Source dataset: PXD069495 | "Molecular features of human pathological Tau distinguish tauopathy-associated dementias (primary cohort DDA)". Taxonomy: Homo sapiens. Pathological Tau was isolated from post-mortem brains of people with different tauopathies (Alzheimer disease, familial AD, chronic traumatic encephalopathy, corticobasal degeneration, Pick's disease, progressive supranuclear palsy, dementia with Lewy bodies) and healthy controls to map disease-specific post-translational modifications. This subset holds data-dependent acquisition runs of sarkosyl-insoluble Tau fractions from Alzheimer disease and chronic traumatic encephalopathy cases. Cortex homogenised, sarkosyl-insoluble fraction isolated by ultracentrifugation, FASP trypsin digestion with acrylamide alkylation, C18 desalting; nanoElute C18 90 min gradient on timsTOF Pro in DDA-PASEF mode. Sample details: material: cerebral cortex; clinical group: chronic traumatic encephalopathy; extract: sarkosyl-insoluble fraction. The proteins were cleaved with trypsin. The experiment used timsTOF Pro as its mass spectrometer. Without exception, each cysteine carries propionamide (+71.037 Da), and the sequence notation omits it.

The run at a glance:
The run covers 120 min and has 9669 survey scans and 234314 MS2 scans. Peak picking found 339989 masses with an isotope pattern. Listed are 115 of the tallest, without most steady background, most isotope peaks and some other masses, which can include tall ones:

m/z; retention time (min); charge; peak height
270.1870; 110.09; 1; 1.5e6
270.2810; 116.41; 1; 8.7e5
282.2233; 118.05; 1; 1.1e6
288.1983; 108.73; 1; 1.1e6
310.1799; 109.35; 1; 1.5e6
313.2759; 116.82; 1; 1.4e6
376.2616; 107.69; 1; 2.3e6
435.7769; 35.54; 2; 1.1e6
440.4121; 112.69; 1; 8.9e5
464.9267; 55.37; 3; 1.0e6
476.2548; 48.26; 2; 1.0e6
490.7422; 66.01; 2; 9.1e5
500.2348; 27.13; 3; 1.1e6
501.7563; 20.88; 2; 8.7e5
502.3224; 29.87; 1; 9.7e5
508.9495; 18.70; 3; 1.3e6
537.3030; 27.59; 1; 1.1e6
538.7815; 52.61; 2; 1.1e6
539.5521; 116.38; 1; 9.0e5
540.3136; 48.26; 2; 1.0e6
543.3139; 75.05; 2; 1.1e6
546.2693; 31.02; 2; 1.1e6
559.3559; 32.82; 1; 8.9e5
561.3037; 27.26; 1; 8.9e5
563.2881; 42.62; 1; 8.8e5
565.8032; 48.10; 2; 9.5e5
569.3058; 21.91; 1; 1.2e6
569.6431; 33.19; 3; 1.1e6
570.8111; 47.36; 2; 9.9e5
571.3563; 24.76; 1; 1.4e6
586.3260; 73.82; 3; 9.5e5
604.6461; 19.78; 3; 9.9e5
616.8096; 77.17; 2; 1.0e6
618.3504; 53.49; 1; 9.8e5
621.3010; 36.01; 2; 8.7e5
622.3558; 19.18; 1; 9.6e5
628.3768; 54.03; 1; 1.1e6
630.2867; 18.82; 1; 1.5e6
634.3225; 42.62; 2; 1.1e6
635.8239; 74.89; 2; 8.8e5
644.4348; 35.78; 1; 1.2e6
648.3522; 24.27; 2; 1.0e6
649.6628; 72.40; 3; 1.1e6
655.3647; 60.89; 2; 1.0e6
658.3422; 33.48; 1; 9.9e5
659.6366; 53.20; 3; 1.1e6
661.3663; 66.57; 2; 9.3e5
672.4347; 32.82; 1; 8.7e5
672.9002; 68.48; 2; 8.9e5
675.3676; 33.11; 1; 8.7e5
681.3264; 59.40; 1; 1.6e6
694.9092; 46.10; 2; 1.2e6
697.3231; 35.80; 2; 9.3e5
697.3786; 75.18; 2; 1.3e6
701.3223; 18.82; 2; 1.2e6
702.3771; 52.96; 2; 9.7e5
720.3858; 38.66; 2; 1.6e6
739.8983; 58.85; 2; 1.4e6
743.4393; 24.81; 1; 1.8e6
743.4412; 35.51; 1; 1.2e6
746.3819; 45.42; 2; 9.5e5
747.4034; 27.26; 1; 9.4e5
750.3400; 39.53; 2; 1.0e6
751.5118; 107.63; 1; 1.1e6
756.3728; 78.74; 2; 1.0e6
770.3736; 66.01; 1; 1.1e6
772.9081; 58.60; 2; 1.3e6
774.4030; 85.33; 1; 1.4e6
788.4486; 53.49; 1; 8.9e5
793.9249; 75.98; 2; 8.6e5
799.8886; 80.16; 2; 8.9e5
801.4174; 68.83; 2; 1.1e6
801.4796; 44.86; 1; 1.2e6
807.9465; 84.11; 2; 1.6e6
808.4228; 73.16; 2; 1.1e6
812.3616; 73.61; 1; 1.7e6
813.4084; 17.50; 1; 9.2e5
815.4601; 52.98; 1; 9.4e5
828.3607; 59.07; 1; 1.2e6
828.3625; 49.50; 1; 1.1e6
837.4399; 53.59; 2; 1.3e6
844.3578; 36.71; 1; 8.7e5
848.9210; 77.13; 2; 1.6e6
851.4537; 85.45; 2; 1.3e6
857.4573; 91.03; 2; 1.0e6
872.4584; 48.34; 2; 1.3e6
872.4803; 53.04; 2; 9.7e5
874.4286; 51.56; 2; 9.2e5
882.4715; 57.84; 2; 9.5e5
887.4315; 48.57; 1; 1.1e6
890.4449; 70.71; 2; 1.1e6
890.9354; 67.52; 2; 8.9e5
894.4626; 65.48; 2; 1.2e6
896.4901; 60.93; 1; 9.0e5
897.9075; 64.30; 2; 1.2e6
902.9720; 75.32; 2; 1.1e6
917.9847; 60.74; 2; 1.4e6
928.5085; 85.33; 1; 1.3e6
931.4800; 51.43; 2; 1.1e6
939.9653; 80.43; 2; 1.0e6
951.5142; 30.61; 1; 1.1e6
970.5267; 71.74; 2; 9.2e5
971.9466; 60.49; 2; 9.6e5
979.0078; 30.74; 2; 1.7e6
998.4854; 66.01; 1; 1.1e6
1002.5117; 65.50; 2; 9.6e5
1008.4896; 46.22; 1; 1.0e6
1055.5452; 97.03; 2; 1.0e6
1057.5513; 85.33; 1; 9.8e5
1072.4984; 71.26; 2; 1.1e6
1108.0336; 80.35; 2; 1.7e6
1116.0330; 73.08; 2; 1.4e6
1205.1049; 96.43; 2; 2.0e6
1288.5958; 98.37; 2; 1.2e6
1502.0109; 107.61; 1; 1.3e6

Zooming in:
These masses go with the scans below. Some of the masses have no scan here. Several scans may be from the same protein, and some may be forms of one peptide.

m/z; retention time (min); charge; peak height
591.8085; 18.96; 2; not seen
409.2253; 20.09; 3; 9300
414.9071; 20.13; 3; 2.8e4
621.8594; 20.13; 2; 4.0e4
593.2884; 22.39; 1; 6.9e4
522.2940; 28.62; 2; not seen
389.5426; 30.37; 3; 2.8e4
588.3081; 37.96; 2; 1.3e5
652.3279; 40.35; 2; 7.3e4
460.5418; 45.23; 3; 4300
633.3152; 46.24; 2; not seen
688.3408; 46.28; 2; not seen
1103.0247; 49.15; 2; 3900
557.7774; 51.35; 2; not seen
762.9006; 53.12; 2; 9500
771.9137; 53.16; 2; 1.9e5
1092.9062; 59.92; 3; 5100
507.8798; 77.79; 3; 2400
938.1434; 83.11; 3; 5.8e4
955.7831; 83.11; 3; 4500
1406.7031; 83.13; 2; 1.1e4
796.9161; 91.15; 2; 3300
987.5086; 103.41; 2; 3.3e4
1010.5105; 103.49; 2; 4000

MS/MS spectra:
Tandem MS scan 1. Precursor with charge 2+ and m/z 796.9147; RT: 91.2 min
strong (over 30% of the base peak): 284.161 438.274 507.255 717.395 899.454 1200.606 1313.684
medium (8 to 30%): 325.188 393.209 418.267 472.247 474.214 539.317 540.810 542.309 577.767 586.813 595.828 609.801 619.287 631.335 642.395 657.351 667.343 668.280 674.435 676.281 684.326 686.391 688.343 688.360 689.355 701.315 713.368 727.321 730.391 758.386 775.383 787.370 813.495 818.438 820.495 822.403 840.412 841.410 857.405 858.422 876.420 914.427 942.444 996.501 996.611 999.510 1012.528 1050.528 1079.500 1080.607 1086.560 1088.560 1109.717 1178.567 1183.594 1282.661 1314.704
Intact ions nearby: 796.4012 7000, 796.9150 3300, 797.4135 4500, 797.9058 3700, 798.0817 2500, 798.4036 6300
Sequence: STLITDGSTPINLFN 99%
Annotated peaks:
b3-H2O: 284.161
int PIN: 325.188
y3: 393.209
y4: 507.255
b6: 631.335
b7: 688.343
y6: 717.395
b8: 775.383
y7: 818.438
b9-H2O: 858.422
b9: 876.420
b11: 1086.560
y11: 1178.567
b12-NH3: 1183.594
b12: 1200.606
b13: 1313.684

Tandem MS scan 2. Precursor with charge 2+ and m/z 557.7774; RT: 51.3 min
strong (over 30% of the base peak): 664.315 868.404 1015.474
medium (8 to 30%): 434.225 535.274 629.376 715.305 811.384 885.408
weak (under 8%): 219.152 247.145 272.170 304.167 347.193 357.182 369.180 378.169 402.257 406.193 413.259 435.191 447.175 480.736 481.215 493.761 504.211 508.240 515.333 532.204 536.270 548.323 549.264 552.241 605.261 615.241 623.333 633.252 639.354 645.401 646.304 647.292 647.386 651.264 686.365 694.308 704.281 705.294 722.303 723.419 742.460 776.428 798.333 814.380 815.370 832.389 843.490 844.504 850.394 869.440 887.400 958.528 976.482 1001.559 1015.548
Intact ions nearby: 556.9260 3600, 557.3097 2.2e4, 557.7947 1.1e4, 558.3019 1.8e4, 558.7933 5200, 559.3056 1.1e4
Sequence: VFGFETSEAK 99%
Annotated peaks:
a2: 219.152
b2: 247.145
b3: 304.167
y3: 347.193
int FET: 378.169
y7(2+): 406.193
y4: 434.225
int GFET: 435.191
int ETSE: 447.175
y9(2+): 508.240
y5: 535.274
p-NH3(2+): 549.264
y6-H2O: 646.304
y6-NH3: 647.292
y6: 664.315
y7: 811.384
y8-H2O: 850.394
y8: 868.404
y9: 1015.474

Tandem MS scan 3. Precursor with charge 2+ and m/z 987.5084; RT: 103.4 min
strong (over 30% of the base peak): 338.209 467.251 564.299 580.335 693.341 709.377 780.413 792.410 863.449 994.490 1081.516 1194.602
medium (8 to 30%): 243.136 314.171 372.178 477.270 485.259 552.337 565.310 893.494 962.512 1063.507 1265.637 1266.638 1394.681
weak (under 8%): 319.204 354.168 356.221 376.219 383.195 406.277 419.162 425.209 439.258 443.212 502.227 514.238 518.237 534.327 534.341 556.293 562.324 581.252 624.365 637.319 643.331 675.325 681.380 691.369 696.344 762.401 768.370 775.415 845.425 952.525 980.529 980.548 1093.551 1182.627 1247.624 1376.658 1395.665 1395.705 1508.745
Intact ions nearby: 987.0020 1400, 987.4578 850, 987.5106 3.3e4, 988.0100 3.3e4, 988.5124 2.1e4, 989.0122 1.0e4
Sequence: ELLE[Dehydrated]LEALSMAVESTGTAK 60% or none of these 40%
Annotated peaks:
b2: 243.136
int LEA: 314.171
b3-H2O: 338.209
int E[Dehydrated]LE: 354.168
b3: 356.221
y4: 376.219
a4: 439.258
b4: 467.251
y5: 477.270
a5: 552.337
b5-H2O: 562.324
y6: 564.299
b5: 580.335
y7-H2O: 675.325
a6: 681.380
b6-H2O: 691.369
y7: 693.341
b6: 709.377
b7-H2O: 762.401
b7: 780.413
y8: 792.410
y9: 863.449
b8: 893.494
b9-H2O: 962.512
b9: 980.529
y10: 994.490
y11-H2O: 1063.507
y11: 1081.516
b10-H2O: 1093.551
y12: 1194.602
y13-H2O: 1247.624
y13: 1265.637
y13+i: 1266.638
y14-H2O: 1376.658
y14: 1394.681

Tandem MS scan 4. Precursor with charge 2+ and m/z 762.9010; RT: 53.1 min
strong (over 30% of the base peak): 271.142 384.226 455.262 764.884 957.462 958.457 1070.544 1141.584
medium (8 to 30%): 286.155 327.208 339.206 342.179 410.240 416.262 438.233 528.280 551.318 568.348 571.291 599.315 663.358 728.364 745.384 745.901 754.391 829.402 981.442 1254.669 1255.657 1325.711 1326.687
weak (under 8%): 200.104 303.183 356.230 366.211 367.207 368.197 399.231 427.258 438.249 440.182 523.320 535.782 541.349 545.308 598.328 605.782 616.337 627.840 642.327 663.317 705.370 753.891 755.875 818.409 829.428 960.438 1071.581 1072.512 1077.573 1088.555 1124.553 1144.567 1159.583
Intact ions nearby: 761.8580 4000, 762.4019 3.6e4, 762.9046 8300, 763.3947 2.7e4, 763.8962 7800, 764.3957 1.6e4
Sequence: AQALAIET[Dehydrated]EAELQR 50% or AQALAIE[Dehydrated]TEAELQR 35%
Annotated peaks (best match):
b2: 200.104
b3: 271.142
y2-NH3: 286.155
y2: 303.183
a4: 356.230
b4-H2O: 366.211
b4: 384.226
y3-NH3: 399.231
y3: 416.262
int LAIE: 427.258
b5-NH3: 438.233
b5: 455.262
y4-NH3: 528.280
y9(2+): 535.782
y4: 545.308
b6-NH3: 551.318
b6: 568.348
y10(2+): 571.291
y5-H2O: 598.328
y5-NH3: 599.315
y5: 616.337
y11(2+): 627.840
y12(2+): 663.358
y6-NH3: 728.364
y6: 745.384
p-H2O(2+): 753.891
p-NH3(2+): 754.391
y8: 957.462
y8+i: 958.457
y9: 1070.544
y10-NH3: 1124.553
y10: 1141.584
y11: 1254.669
y12: 1325.711

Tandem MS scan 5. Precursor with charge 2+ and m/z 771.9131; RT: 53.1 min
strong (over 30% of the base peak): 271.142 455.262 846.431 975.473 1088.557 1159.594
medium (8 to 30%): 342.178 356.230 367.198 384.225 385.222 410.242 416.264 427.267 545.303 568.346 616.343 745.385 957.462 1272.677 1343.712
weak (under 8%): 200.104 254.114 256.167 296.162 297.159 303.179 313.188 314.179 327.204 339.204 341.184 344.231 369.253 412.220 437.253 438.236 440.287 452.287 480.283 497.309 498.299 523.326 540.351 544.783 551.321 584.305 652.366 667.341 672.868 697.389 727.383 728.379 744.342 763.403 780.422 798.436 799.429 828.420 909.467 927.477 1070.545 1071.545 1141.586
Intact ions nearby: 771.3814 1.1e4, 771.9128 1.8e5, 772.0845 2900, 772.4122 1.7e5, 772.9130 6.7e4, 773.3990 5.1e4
Sequence: AQALAIETEAELQR 99%
Annotated peaks:
b2: 200.104
b3-NH3: 254.114
int ALA: 256.167
b3: 271.142
y2: 303.179
int QAL: 313.188
a4: 356.230
b4-NH3: 367.198
int ALAI: 369.253
b4: 384.225
y3: 416.264
a5: 427.267
b5-H2O: 437.253
b5-NH3: 438.236
b5: 455.262
a6: 540.351
y9(2+): 544.783
y4: 545.303
b6-NH3: 551.321
b6: 568.346
y5: 616.343
b7: 697.389
y6-H2O: 727.383
y6: 745.385
p-NH3(2+): 763.403
b8-H2O: 780.422
b8: 798.436
y7-H2O: 828.420
y7: 846.431
b9-H2O: 909.467
b9: 927.477
y8-H2O: 957.462
y8: 975.473
y9-H2O: 1070.545
y9-NH3: 1071.545
y9: 1088.557
y10-H2O: 1141.586
y10: 1159.594
y11: 1272.677
y12: 1343.712

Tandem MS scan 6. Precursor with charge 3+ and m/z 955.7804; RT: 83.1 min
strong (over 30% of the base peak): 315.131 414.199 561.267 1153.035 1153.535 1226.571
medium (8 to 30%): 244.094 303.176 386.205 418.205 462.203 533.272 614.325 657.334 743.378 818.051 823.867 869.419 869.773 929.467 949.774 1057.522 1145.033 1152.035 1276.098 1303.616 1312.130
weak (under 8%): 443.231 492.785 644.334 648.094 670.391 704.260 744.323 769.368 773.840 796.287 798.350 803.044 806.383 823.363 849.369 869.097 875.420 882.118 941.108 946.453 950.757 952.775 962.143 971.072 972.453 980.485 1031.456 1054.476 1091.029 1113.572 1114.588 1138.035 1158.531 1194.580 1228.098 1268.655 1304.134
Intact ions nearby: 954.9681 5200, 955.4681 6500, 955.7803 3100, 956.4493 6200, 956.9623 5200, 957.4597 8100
Sequence: DQAVFPQNGLVVSSVDVQSVEPVDQR, carrying an iron(III) ion in place of three protons (+52.911 Da) at an undetermined site 40% or none of these 60%
Annotated peaks:
b2: 244.094
y2: 303.176
b3: 315.131
a4: 386.205
b4: 414.199
y3: 418.205
a5: 533.272
b5: 561.267
y5: 614.325
y6: 743.378
y8: 929.467
p-H2O(3+): 949.774
y19-H2O(2+): 1031.456
y9: 1057.522
y21(2+): 1153.035
y21(2+)+i: 1153.535
y22(2+): 1226.571
b12: 1268.655
y23(2+): 1276.098

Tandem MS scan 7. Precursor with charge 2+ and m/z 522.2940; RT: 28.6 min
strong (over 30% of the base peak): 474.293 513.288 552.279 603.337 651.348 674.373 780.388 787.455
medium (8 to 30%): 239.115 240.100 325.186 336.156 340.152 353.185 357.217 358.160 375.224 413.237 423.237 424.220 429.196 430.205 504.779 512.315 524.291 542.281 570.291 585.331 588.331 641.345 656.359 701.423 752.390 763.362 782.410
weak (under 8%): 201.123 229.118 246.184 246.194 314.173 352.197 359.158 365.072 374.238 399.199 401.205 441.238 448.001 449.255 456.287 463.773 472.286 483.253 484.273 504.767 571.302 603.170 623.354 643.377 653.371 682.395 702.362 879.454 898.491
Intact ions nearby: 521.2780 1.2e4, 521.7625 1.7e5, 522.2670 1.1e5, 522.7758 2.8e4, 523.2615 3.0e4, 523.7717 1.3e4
Sequence: QQLAEVEVK 99%
Annotated peaks:
int EV-CO: 201.123
int EV: 229.118
b2-H2O: 239.115
b2-NH3: 240.100
y2: 246.184
int LAE: 314.173
int EVE-H2O: 340.152
b3-H2O: 352.197
b3-NH3: 353.185
y3-H2O: 357.217
int EVE: 358.160
y3: 375.224
int LAEV: 413.237
b4-H2O: 423.237
b4-NH3: 424.220
int AEVE: 429.196
b4: 441.238
y8-H2O(2+): 449.255
y4-H2O: 456.287
y4: 474.293
p-H2O(2+): 513.288
b5-H2O: 552.279
b5: 570.291
y5-H2O: 585.331
y5: 603.337
b6-H2O: 651.348
y6-H2O: 656.359
y6: 674.373
b7-H2O: 780.388
y7: 787.455
b8-H2O: 879.454
y8-NH3: 898.491

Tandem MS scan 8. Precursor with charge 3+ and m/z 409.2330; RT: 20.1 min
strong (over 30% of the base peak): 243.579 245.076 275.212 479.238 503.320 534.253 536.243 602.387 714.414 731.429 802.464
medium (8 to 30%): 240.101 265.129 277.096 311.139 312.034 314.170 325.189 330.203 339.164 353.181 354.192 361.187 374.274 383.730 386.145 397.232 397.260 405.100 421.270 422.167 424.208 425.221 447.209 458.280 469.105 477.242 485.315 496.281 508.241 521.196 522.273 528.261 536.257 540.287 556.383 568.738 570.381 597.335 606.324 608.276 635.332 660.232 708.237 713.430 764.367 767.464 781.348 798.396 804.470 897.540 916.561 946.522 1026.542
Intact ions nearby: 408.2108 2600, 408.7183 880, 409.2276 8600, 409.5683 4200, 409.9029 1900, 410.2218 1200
Sequence: AQ[Ammonia-loss]QLAEVEVKK 35% or AQQ[Ammonia-loss]LAEVEVKK 35% or none of these 30%
Annotated peaks (best match):
y2: 275.212
b3: 311.139
int LAE: 314.170
int Q[Ammonia-loss]QL: 353.181
y3: 374.274
y8(2+): 458.280
b5-H2O: 477.242
y4-H2O: 485.315
y4: 503.320
b10(2+): 540.287
y5: 602.387
y6-H2O: 713.430
y6-NH3: 714.414
y6: 731.429
y7: 802.464
y8-H2O: 897.540

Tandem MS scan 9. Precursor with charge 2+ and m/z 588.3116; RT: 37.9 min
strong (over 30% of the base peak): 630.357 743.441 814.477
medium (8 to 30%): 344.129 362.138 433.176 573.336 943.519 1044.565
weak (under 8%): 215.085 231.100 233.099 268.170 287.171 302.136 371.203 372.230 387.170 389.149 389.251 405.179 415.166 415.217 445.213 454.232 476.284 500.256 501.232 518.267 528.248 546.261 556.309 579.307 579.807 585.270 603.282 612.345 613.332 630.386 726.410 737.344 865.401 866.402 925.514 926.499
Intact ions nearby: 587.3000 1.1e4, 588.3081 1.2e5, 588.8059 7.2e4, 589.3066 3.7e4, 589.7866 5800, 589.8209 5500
Sequence: MTEAIGPSTIR 99%
Annotated peaks:
b2-H2O: 215.085
b2: 233.099
y5(2+): 287.171
int TEA: 302.136
b3-H2O: 344.129
b3: 362.138
y7(2+): 372.230
y3: 389.251
a4: 405.179
b4-H2O: 415.166
int TEAI: 415.217
b4: 433.176
y4: 476.284
a5: 518.267
b5-H2O: 528.248
b5: 546.261
y5-NH3: 556.309
y5: 573.336
p-H2O(2+): 579.307
p-H2O(2+)+i: 579.807
b6-H2O: 585.270
b6: 603.282
y6-H2O: 612.345
y6-NH3: 613.332
y6: 630.357
y7-NH3: 726.410
y7: 743.441
y8: 814.477
y9-H2O: 925.514
y9-NH3: 926.499
y9: 943.519
y10: 1044.565

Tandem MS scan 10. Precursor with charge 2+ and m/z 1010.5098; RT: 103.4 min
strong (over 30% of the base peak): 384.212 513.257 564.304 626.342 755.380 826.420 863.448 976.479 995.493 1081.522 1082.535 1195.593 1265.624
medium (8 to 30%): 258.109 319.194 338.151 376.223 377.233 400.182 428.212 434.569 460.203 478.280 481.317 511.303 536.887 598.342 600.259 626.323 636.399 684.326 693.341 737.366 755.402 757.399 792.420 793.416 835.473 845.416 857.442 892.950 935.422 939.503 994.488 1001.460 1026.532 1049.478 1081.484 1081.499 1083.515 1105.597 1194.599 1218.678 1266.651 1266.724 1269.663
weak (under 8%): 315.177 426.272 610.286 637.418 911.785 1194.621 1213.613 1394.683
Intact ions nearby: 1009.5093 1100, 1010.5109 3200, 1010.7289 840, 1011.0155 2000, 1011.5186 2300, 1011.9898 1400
Sequence: [Formyl]-ELLELEALSMAVESTGTAK 90%
Annotated peaks:
y3: 319.194
y4: 376.223
b3: 384.212
b4: 513.257
y6: 564.304
a5: 598.342
b5: 626.342
y7: 693.341
b6-H2O: 737.366
b6: 755.380
y8: 792.420
b7: 826.420
y9: 863.448
b8: 939.503
y10-H2O: 976.479
y10: 994.488
b9: 1026.532
y11: 1081.522
y12: 1194.599
y13: 1265.624
y14: 1394.683

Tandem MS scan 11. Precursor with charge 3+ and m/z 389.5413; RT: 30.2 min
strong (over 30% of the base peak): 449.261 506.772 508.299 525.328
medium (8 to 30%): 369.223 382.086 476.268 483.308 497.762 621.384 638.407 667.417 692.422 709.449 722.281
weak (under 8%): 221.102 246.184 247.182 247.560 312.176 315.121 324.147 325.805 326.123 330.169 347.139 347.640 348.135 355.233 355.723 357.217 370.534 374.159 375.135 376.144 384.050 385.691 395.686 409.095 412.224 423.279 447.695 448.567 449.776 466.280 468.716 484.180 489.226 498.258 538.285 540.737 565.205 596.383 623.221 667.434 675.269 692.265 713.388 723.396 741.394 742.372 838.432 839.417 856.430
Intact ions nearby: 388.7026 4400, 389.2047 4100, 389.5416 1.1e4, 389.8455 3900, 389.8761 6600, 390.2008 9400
Sequence: GPDGMALPRPR 99%
Annotated peaks:
y6(2+): 355.233
y10(3+): 370.534
int DGMA: 375.135
y8(2+): 449.261
y9-H2O(2+): 497.762
y9-NH3(2+): 498.258
y9(2+): 506.772
y4-NH3: 508.299
y4: 525.328
y5-NH3: 621.384
y5: 638.407
y6-NH3: 692.422
y6: 709.449

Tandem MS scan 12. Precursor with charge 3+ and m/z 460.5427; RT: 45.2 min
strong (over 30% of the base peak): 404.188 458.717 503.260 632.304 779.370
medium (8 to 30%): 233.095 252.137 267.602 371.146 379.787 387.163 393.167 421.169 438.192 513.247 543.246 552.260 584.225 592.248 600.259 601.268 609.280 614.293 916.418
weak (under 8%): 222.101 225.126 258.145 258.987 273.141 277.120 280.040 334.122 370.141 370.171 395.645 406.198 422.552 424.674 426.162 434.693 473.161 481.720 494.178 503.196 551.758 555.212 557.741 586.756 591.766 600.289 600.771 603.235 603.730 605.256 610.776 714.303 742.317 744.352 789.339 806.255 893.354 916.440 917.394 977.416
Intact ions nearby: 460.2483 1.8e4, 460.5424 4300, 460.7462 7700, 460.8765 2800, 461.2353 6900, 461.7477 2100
Sequence: YNWHFEVNDR 99%
Annotated peaks:
y4(2+): 252.137
int FE: 277.120
y3-NH3: 387.163
y3: 404.188
int NWH: 438.192
y7(2+): 458.717
y4: 503.260
int HFEV: 513.247
y8-NH3(2+): 543.246
y8(2+): 551.758
b4-NH3: 584.225
y9-NH3(2+): 600.259
y5-H2O: 614.293
y5: 632.304
y6: 779.370
y7: 916.418

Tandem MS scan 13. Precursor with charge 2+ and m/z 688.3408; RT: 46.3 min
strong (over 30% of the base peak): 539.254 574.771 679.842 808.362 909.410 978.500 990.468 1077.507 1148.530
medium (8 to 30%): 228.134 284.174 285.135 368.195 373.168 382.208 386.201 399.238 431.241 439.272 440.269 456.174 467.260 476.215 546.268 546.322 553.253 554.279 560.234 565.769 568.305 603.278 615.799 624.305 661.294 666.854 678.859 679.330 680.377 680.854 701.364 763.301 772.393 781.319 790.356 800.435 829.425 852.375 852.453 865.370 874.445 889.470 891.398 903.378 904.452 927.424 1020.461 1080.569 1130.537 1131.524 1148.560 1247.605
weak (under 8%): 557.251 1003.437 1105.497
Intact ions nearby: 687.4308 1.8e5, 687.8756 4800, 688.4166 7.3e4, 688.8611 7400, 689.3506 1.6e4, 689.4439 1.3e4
Sequence: GAVASVT[Dehydrated]FDDFHK 60% or none of these 40%
Annotated peaks:
b3: 228.134
y2: 284.174
int FH: 285.135
b5-H2O: 368.195
b5: 386.201
y3: 431.241
b6-H2O: 467.260
y9(2+): 539.254
y4: 546.268
y10-H2O(2+): 565.769
b7: 568.305
y10(2+): 574.771
y11-NH3(2+): 615.799
y11(2+): 624.305
y5: 661.294
p-H2O(2+): 679.330
y6-H2O: 790.356
y6: 808.362
y7: 891.398
b10-H2O: 927.424
y8: 990.468
y9: 1077.507
y10-H2O: 1130.537
y10: 1148.530
y11: 1247.605

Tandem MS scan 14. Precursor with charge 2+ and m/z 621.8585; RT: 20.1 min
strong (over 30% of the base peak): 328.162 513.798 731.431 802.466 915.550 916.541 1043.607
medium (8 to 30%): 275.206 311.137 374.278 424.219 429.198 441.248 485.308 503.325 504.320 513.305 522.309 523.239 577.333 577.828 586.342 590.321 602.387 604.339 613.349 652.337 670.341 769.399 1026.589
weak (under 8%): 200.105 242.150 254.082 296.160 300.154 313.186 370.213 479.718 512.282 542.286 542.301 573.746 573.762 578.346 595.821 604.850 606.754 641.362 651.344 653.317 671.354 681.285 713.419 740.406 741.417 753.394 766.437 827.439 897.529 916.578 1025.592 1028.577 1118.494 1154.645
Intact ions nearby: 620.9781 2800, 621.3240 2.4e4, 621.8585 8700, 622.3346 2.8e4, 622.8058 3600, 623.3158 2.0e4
Sequence: AQQLAEVEVKK 99%
Annotated peaks:
b2: 200.105
int QL: 242.150
y2: 275.206
int AEV: 300.154
b3-NH3: 311.137
int QLA: 313.186
b3: 328.162
y3: 374.278
b4-NH3: 424.219
int AEVE: 429.198
b4: 441.248
y4-H2O: 485.308
y4: 503.325
b5: 512.282
y9-H2O(2+): 513.305
y9-NH3(2+): 513.798
y9(2+): 522.309
y10-H2O(2+): 577.333
y10-NH3(2+): 577.828
y10(2+): 586.342
y5: 602.387
p-NH3(2+): 613.349
y6-H2O: 713.419
y6: 731.431
b7: 740.406
y7: 802.466
y8-H2O: 897.529
y8: 915.550
y9-H2O: 1025.592
y9-NH3: 1026.589
y9: 1043.607
y10-NH3: 1154.645

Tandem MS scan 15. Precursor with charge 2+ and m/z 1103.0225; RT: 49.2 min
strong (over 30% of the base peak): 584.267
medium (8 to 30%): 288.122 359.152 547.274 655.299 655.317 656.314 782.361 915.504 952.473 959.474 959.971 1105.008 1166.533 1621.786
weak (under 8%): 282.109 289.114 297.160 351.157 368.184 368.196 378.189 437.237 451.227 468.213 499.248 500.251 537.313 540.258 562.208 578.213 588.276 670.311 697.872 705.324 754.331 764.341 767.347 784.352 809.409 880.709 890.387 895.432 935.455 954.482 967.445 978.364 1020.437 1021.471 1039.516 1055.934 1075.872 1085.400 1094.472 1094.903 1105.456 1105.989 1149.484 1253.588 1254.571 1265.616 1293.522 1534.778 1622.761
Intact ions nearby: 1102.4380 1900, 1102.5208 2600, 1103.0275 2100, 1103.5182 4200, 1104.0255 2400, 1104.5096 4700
Sequence: VASGPSPGEGISPQSAQAPQAPGD 90%
Annotated peaks:
y3: 288.122
b4-H2O: 297.160
y4: 359.152
int PQAPG: 451.227
b6: 499.248
y6: 584.267
y7: 655.299
b9: 782.361
b11: 952.473
b12: 1039.516
y12: 1166.533
y13: 1253.588
b18: 1621.786

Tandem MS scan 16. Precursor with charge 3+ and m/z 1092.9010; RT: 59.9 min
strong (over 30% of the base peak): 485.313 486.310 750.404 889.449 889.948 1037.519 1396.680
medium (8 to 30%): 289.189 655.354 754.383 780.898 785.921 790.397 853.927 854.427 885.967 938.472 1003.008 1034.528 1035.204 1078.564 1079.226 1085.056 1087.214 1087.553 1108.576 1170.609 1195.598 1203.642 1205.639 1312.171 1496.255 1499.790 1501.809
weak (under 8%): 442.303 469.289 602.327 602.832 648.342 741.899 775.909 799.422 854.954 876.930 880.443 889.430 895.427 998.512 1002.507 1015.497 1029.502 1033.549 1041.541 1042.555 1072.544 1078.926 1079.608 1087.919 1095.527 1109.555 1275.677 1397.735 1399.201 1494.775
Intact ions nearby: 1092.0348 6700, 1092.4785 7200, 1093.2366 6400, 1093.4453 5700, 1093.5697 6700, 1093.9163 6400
Sequence: RVASGPSPGEGISPQSAQAPQAPGDNHVVPVLR[Deamidated] 35% or none of these 65%
Annotated peaks:
y2: 289.189
y4: 485.313
y11(2+): 602.327
y11(2+)+i: 602.832
b7: 655.354
y14-NH3(2+): 741.899
y14(2+): 750.404
b16(2+): 754.383
b17-H2O(2+): 780.898
y15(2+): 785.921
b18(2+): 853.927
b18(2+)+i: 854.427
b19-H2O(2+): 880.443
b19(2+): 889.449
b19(2+)+i: 889.948
b10: 938.472
b22(2+): 1037.519
y20(2+): 1041.541
y21(2+): 1085.056
p-NH3(3+): 1087.214
p-NH3(3+)+i: 1087.553
b12: 1108.576
b13: 1195.598
y11: 1203.642
b29(2+): 1396.680
y14: 1499.790

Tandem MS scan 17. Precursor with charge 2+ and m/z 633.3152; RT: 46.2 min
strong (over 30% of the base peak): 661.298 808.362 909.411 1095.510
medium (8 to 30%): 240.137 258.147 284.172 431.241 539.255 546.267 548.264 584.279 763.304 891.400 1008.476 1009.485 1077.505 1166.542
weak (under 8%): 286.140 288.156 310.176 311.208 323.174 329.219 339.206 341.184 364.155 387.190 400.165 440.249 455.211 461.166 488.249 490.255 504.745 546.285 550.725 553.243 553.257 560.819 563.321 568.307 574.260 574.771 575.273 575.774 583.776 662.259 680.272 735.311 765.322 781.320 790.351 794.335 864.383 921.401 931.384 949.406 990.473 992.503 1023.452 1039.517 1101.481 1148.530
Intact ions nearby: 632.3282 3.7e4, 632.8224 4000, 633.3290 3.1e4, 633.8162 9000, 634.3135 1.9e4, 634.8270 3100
Sequence: VASVTFDDFHK 99%
Annotated peaks:
b3-H2O: 240.137
b3: 258.147
y2: 284.172
int SVT: 288.156
b4-H2O: 339.206
y3: 431.241
b5-H2O: 440.249
y7(2+): 455.211
y8(2+): 504.745
y9-H2O(2+): 539.255
y4: 546.267
y9(2+): 548.264
y10-H2O(2+): 574.771
y10-NH3(2+): 575.273
y10-NH3(2+)+i: 575.774
y10(2+): 583.776
y5: 661.298
y6-H2O: 790.351
y6: 808.362
y7-H2O: 891.400
y7: 909.411
y8-H2O: 990.473
y8: 1008.476
y8+i: 1009.485
y9-H2O: 1077.505
y9: 1095.510
b10-H2O: 1101.481
y10-H2O: 1148.530
y10: 1166.542

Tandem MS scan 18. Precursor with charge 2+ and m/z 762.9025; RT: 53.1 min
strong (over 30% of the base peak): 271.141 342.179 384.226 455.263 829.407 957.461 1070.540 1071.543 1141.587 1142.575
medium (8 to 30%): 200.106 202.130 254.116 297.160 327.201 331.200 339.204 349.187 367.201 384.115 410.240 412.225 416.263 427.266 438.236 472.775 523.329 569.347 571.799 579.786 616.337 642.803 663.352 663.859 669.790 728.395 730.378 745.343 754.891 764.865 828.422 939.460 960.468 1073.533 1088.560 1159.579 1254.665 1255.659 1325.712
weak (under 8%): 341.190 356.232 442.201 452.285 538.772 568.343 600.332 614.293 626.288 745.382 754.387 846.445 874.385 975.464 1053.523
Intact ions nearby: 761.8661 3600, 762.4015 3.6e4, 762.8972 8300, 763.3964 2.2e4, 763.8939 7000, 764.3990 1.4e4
Relative to scan 5, this peptide measures about 18.02 Da lighter. Shared peaks include that scan's b2, b3, b4, b5, b6, y3, y5 and y6. Shifted by that mass: that scan's y7 to 828.422, y8 to 957.461, y9 to 1070.540, y10 to 1141.587, y11 to 1254.665.
Sequence: AQALAIET[Dehydrated]EAELQR 55% or AQALAIE[Dehydrated]TEAELQR 30% or none of these 15%
Annotated peaks (best match):
b2: 200.106
b3-NH3: 254.116
b3: 271.141
a4: 356.232
b4-NH3: 367.201
b4: 384.226
y3: 416.263
a5: 427.266
b5-NH3: 438.236
b5: 455.263
b6: 568.343
y5: 616.337
y12(2+): 663.352
y12(2+)+i: 663.859
y6: 745.382
p-NH3(2+): 754.387
p-NH3(2+)+i: 754.891
y7: 828.422
y8-H2O: 939.460
y8: 957.461
y9-NH3: 1053.523
y9: 1070.540
y9+i: 1071.543
y10: 1141.587
y11: 1254.665
y11+i: 1255.659
y12: 1325.712

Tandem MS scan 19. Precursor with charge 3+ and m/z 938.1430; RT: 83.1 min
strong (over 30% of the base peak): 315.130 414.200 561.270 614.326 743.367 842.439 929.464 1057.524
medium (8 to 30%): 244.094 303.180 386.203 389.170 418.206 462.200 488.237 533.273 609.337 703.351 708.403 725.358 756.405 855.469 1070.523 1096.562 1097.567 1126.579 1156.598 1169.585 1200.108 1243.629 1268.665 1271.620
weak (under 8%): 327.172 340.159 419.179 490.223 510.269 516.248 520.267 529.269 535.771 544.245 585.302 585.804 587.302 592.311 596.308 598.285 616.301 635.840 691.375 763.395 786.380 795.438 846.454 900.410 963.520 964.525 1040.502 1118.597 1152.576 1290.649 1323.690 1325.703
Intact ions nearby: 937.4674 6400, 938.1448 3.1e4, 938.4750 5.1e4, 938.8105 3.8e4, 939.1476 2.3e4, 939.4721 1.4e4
Sequence: DQAVFPQNGLVVSSVDVQSVEPVDQR 99%
Annotated peaks:
b2: 244.094
y2: 303.180
b3: 315.130
int PQN: 340.159
a4: 386.203
int SSVD: 389.170
b4: 414.200
y3: 418.206
int PQNGL: 510.269
y9-H2O(2+): 520.267
y9(2+): 529.269
a5: 533.273
b5-NH3: 544.245
b5: 561.270
y5-H2O: 596.308
int PQNGLV: 609.337
y5: 614.326
y6-H2O: 725.358
y6: 743.367
b7: 786.380
y7: 842.439
b8: 900.410
y8: 929.464
y9-NH3: 1040.502
y9: 1057.524
b10: 1070.523
y21(2+): 1126.579
b11-NH3: 1152.576
y10: 1156.598
b11: 1169.585
y22(2+): 1200.108
b12: 1268.665
y11: 1271.620

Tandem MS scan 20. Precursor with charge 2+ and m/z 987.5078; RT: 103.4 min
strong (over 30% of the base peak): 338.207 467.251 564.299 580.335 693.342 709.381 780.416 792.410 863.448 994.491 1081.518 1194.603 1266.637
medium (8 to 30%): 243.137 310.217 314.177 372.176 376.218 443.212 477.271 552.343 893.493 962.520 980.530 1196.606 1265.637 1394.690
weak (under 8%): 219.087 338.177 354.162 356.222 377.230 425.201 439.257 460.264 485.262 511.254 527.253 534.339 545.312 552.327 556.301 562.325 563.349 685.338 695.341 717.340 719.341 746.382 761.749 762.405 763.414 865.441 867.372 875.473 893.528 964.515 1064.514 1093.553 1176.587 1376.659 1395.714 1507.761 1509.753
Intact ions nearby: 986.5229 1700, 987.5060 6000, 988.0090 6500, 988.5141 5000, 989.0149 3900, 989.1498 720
Sequence: unidentified

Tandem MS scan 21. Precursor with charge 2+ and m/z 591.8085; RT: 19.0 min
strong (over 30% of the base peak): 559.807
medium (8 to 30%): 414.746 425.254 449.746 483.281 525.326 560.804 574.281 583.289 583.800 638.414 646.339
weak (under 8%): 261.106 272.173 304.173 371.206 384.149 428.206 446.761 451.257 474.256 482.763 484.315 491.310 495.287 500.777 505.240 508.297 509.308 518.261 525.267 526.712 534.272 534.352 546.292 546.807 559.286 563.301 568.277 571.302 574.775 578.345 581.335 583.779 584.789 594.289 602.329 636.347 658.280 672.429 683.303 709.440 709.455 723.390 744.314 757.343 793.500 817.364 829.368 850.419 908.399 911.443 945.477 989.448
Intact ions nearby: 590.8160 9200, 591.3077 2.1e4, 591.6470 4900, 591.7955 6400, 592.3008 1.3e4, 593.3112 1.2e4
Against scan 11, this peptide measures about 16.00 Da heavier. Shared peaks include scan 11's y4, y5 and y6.
Sequence: GPDGM[Oxidation]ALPRPR 90%
Annotated peaks:
y2: 272.173
y4-NH3: 508.297
y4: 525.326
p-CH4SO(2+): 559.807
y10(2+): 563.301
p-NH3(2+): 583.289
b7-CH4SO: 594.289
y5: 638.414
b7: 658.280
y6: 709.440
b9: 911.443

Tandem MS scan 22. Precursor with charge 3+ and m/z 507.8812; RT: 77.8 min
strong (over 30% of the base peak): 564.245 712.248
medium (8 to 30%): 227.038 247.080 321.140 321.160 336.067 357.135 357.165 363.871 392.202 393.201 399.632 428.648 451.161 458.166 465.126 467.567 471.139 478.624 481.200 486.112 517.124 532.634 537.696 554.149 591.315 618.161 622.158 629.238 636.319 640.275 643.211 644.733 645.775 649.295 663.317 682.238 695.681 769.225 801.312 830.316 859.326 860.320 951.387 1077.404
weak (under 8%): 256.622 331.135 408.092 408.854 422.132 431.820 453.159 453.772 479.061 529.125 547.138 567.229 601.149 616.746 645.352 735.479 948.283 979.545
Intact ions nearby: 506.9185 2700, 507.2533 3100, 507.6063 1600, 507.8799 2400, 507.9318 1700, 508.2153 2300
Sequence: LFSVPDFVGDACK plus an iron(III) ion in place of three protons (+52.911 Da), site not determined 40% or none of these 60%
Annotated peaks:
y2: 321.160
y3: 392.202
y5: 564.245
y6: 663.317
b6: 712.248
b7: 859.326

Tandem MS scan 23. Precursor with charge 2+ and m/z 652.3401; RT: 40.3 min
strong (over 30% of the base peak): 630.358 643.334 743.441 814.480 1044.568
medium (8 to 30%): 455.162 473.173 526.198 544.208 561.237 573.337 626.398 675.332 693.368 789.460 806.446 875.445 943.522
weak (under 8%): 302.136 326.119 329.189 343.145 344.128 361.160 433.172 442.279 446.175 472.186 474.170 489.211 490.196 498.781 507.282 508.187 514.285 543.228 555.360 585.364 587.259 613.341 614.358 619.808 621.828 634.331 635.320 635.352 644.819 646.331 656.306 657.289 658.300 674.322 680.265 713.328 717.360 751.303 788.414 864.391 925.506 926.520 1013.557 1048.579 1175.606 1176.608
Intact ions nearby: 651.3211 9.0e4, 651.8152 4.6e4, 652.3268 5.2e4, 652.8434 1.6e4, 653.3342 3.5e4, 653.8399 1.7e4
Compared with scan 9, the neutral mass is about 128.06 Da heavier. Shared peaks include that scan's y5, y6, y7, y8, y9 and y10. Moved by the same mass: that scan's b2 to 361.160 (b3 here), b3 to 490.196 (b4 here), b4 to 561.237 (b5 here), b5 to 674.322 (b6 here).
Sequence: QMTEAIGPSTIR 99%
Annotated peaks:
int TEA: 302.136
b3-H2O: 343.145
b3-NH3: 344.128
b3: 361.160
b4-H2O: 472.186
b4-NH3: 473.173
b4: 490.196
b5-H2O: 543.228
b5-NH3: 544.208
b5: 561.237
y5: 573.337
y6-NH3: 613.341
y6: 630.358
p-H2O(2+): 643.334
b6-H2O: 656.306
b6-NH3: 657.289
b6: 674.322
b7-H2O: 713.328
y7: 743.441
y8: 814.480
y9-H2O: 925.506
y9: 943.522
y10: 1044.568
y11: 1175.606
y11+i: 1176.608

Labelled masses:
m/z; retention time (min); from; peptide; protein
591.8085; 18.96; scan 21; GPDGM[Oxidation]ALPRPR; MVP
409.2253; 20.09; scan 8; AQ[Ammonia-loss]QLAEVEVKK (only a guess); MVP, if the peptide is right
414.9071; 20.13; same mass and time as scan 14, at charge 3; AQQLAEVEVKK; MVP
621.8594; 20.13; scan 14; AQQLAEVEVKK; MVP
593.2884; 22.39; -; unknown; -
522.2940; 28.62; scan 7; QQLAEVEVK; MVP
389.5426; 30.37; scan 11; GPDGMALPRPR; MVP
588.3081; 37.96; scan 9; MTEAIGPSTIR; MVP
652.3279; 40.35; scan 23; QMTEAIGPSTIR; MVP
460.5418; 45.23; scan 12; YNWHFEVNDR; MVP
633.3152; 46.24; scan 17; VASVTFDDFHK; MVP
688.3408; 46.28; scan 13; GAVASVT[Dehydrated]FDDFHK (uncertain); MVP, if the peptide is right
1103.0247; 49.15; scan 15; VASGPSPGEGISPQSAQAPQAPGD; MVP
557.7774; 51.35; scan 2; VFGFETSEAK; MVP
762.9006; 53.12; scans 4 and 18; AQALAIET[Dehydrated]EAELQR (site uncertain); MVP
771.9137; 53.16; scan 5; AQALAIETEAELQR; MVP
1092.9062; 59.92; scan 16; RVASGPSPGEGISPQSAQAPQAPGDNHVVPVLR[Deamidated] (only a guess); MVP, if the peptide is right
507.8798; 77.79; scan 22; LFSVPDFVGDACK plus an iron(III) ion in place of three protons (+52.911 Da), site not determined (only a guess); MVP, if the peptide is right
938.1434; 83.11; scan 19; DQAVFPQNGLVVSSVDVQSVEPVDQR; MVP
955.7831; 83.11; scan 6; DQAVFPQNGLVVSSVDVQSVEPVDQR + an iron(III) ion in place of three protons (+52.911 Da) (site open) (only a guess); MVP, if the peptide is right
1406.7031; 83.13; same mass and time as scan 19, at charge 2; DQAVFPQNGLVVSSVDVQSVEPVDQR; MVP
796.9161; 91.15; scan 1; STLITDGSTPINLFN; MVP
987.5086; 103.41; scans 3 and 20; ELLE[Dehydrated]LEALSMAVESTGTAK (uncertain); MVP, if the peptide is right
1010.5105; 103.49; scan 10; [Formyl]-ELLELEALSMAVESTGTAK; MVP

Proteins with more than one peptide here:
- Scans 1, 2, 4, 5, 7, 9, 10, 11, 12, 14, 15, 17, 18, 19, 21 and 23: 13 peptides of Major vault protein (MVP, Q14764). These scans cover residues 543-552, 583-593, 603-649, 705-723, 748-761, 784-794, 797-808, 829-843 and 862-885 of its 893 residues. Scans 3, 6, 8, 13, 16 and 22 may belong here too.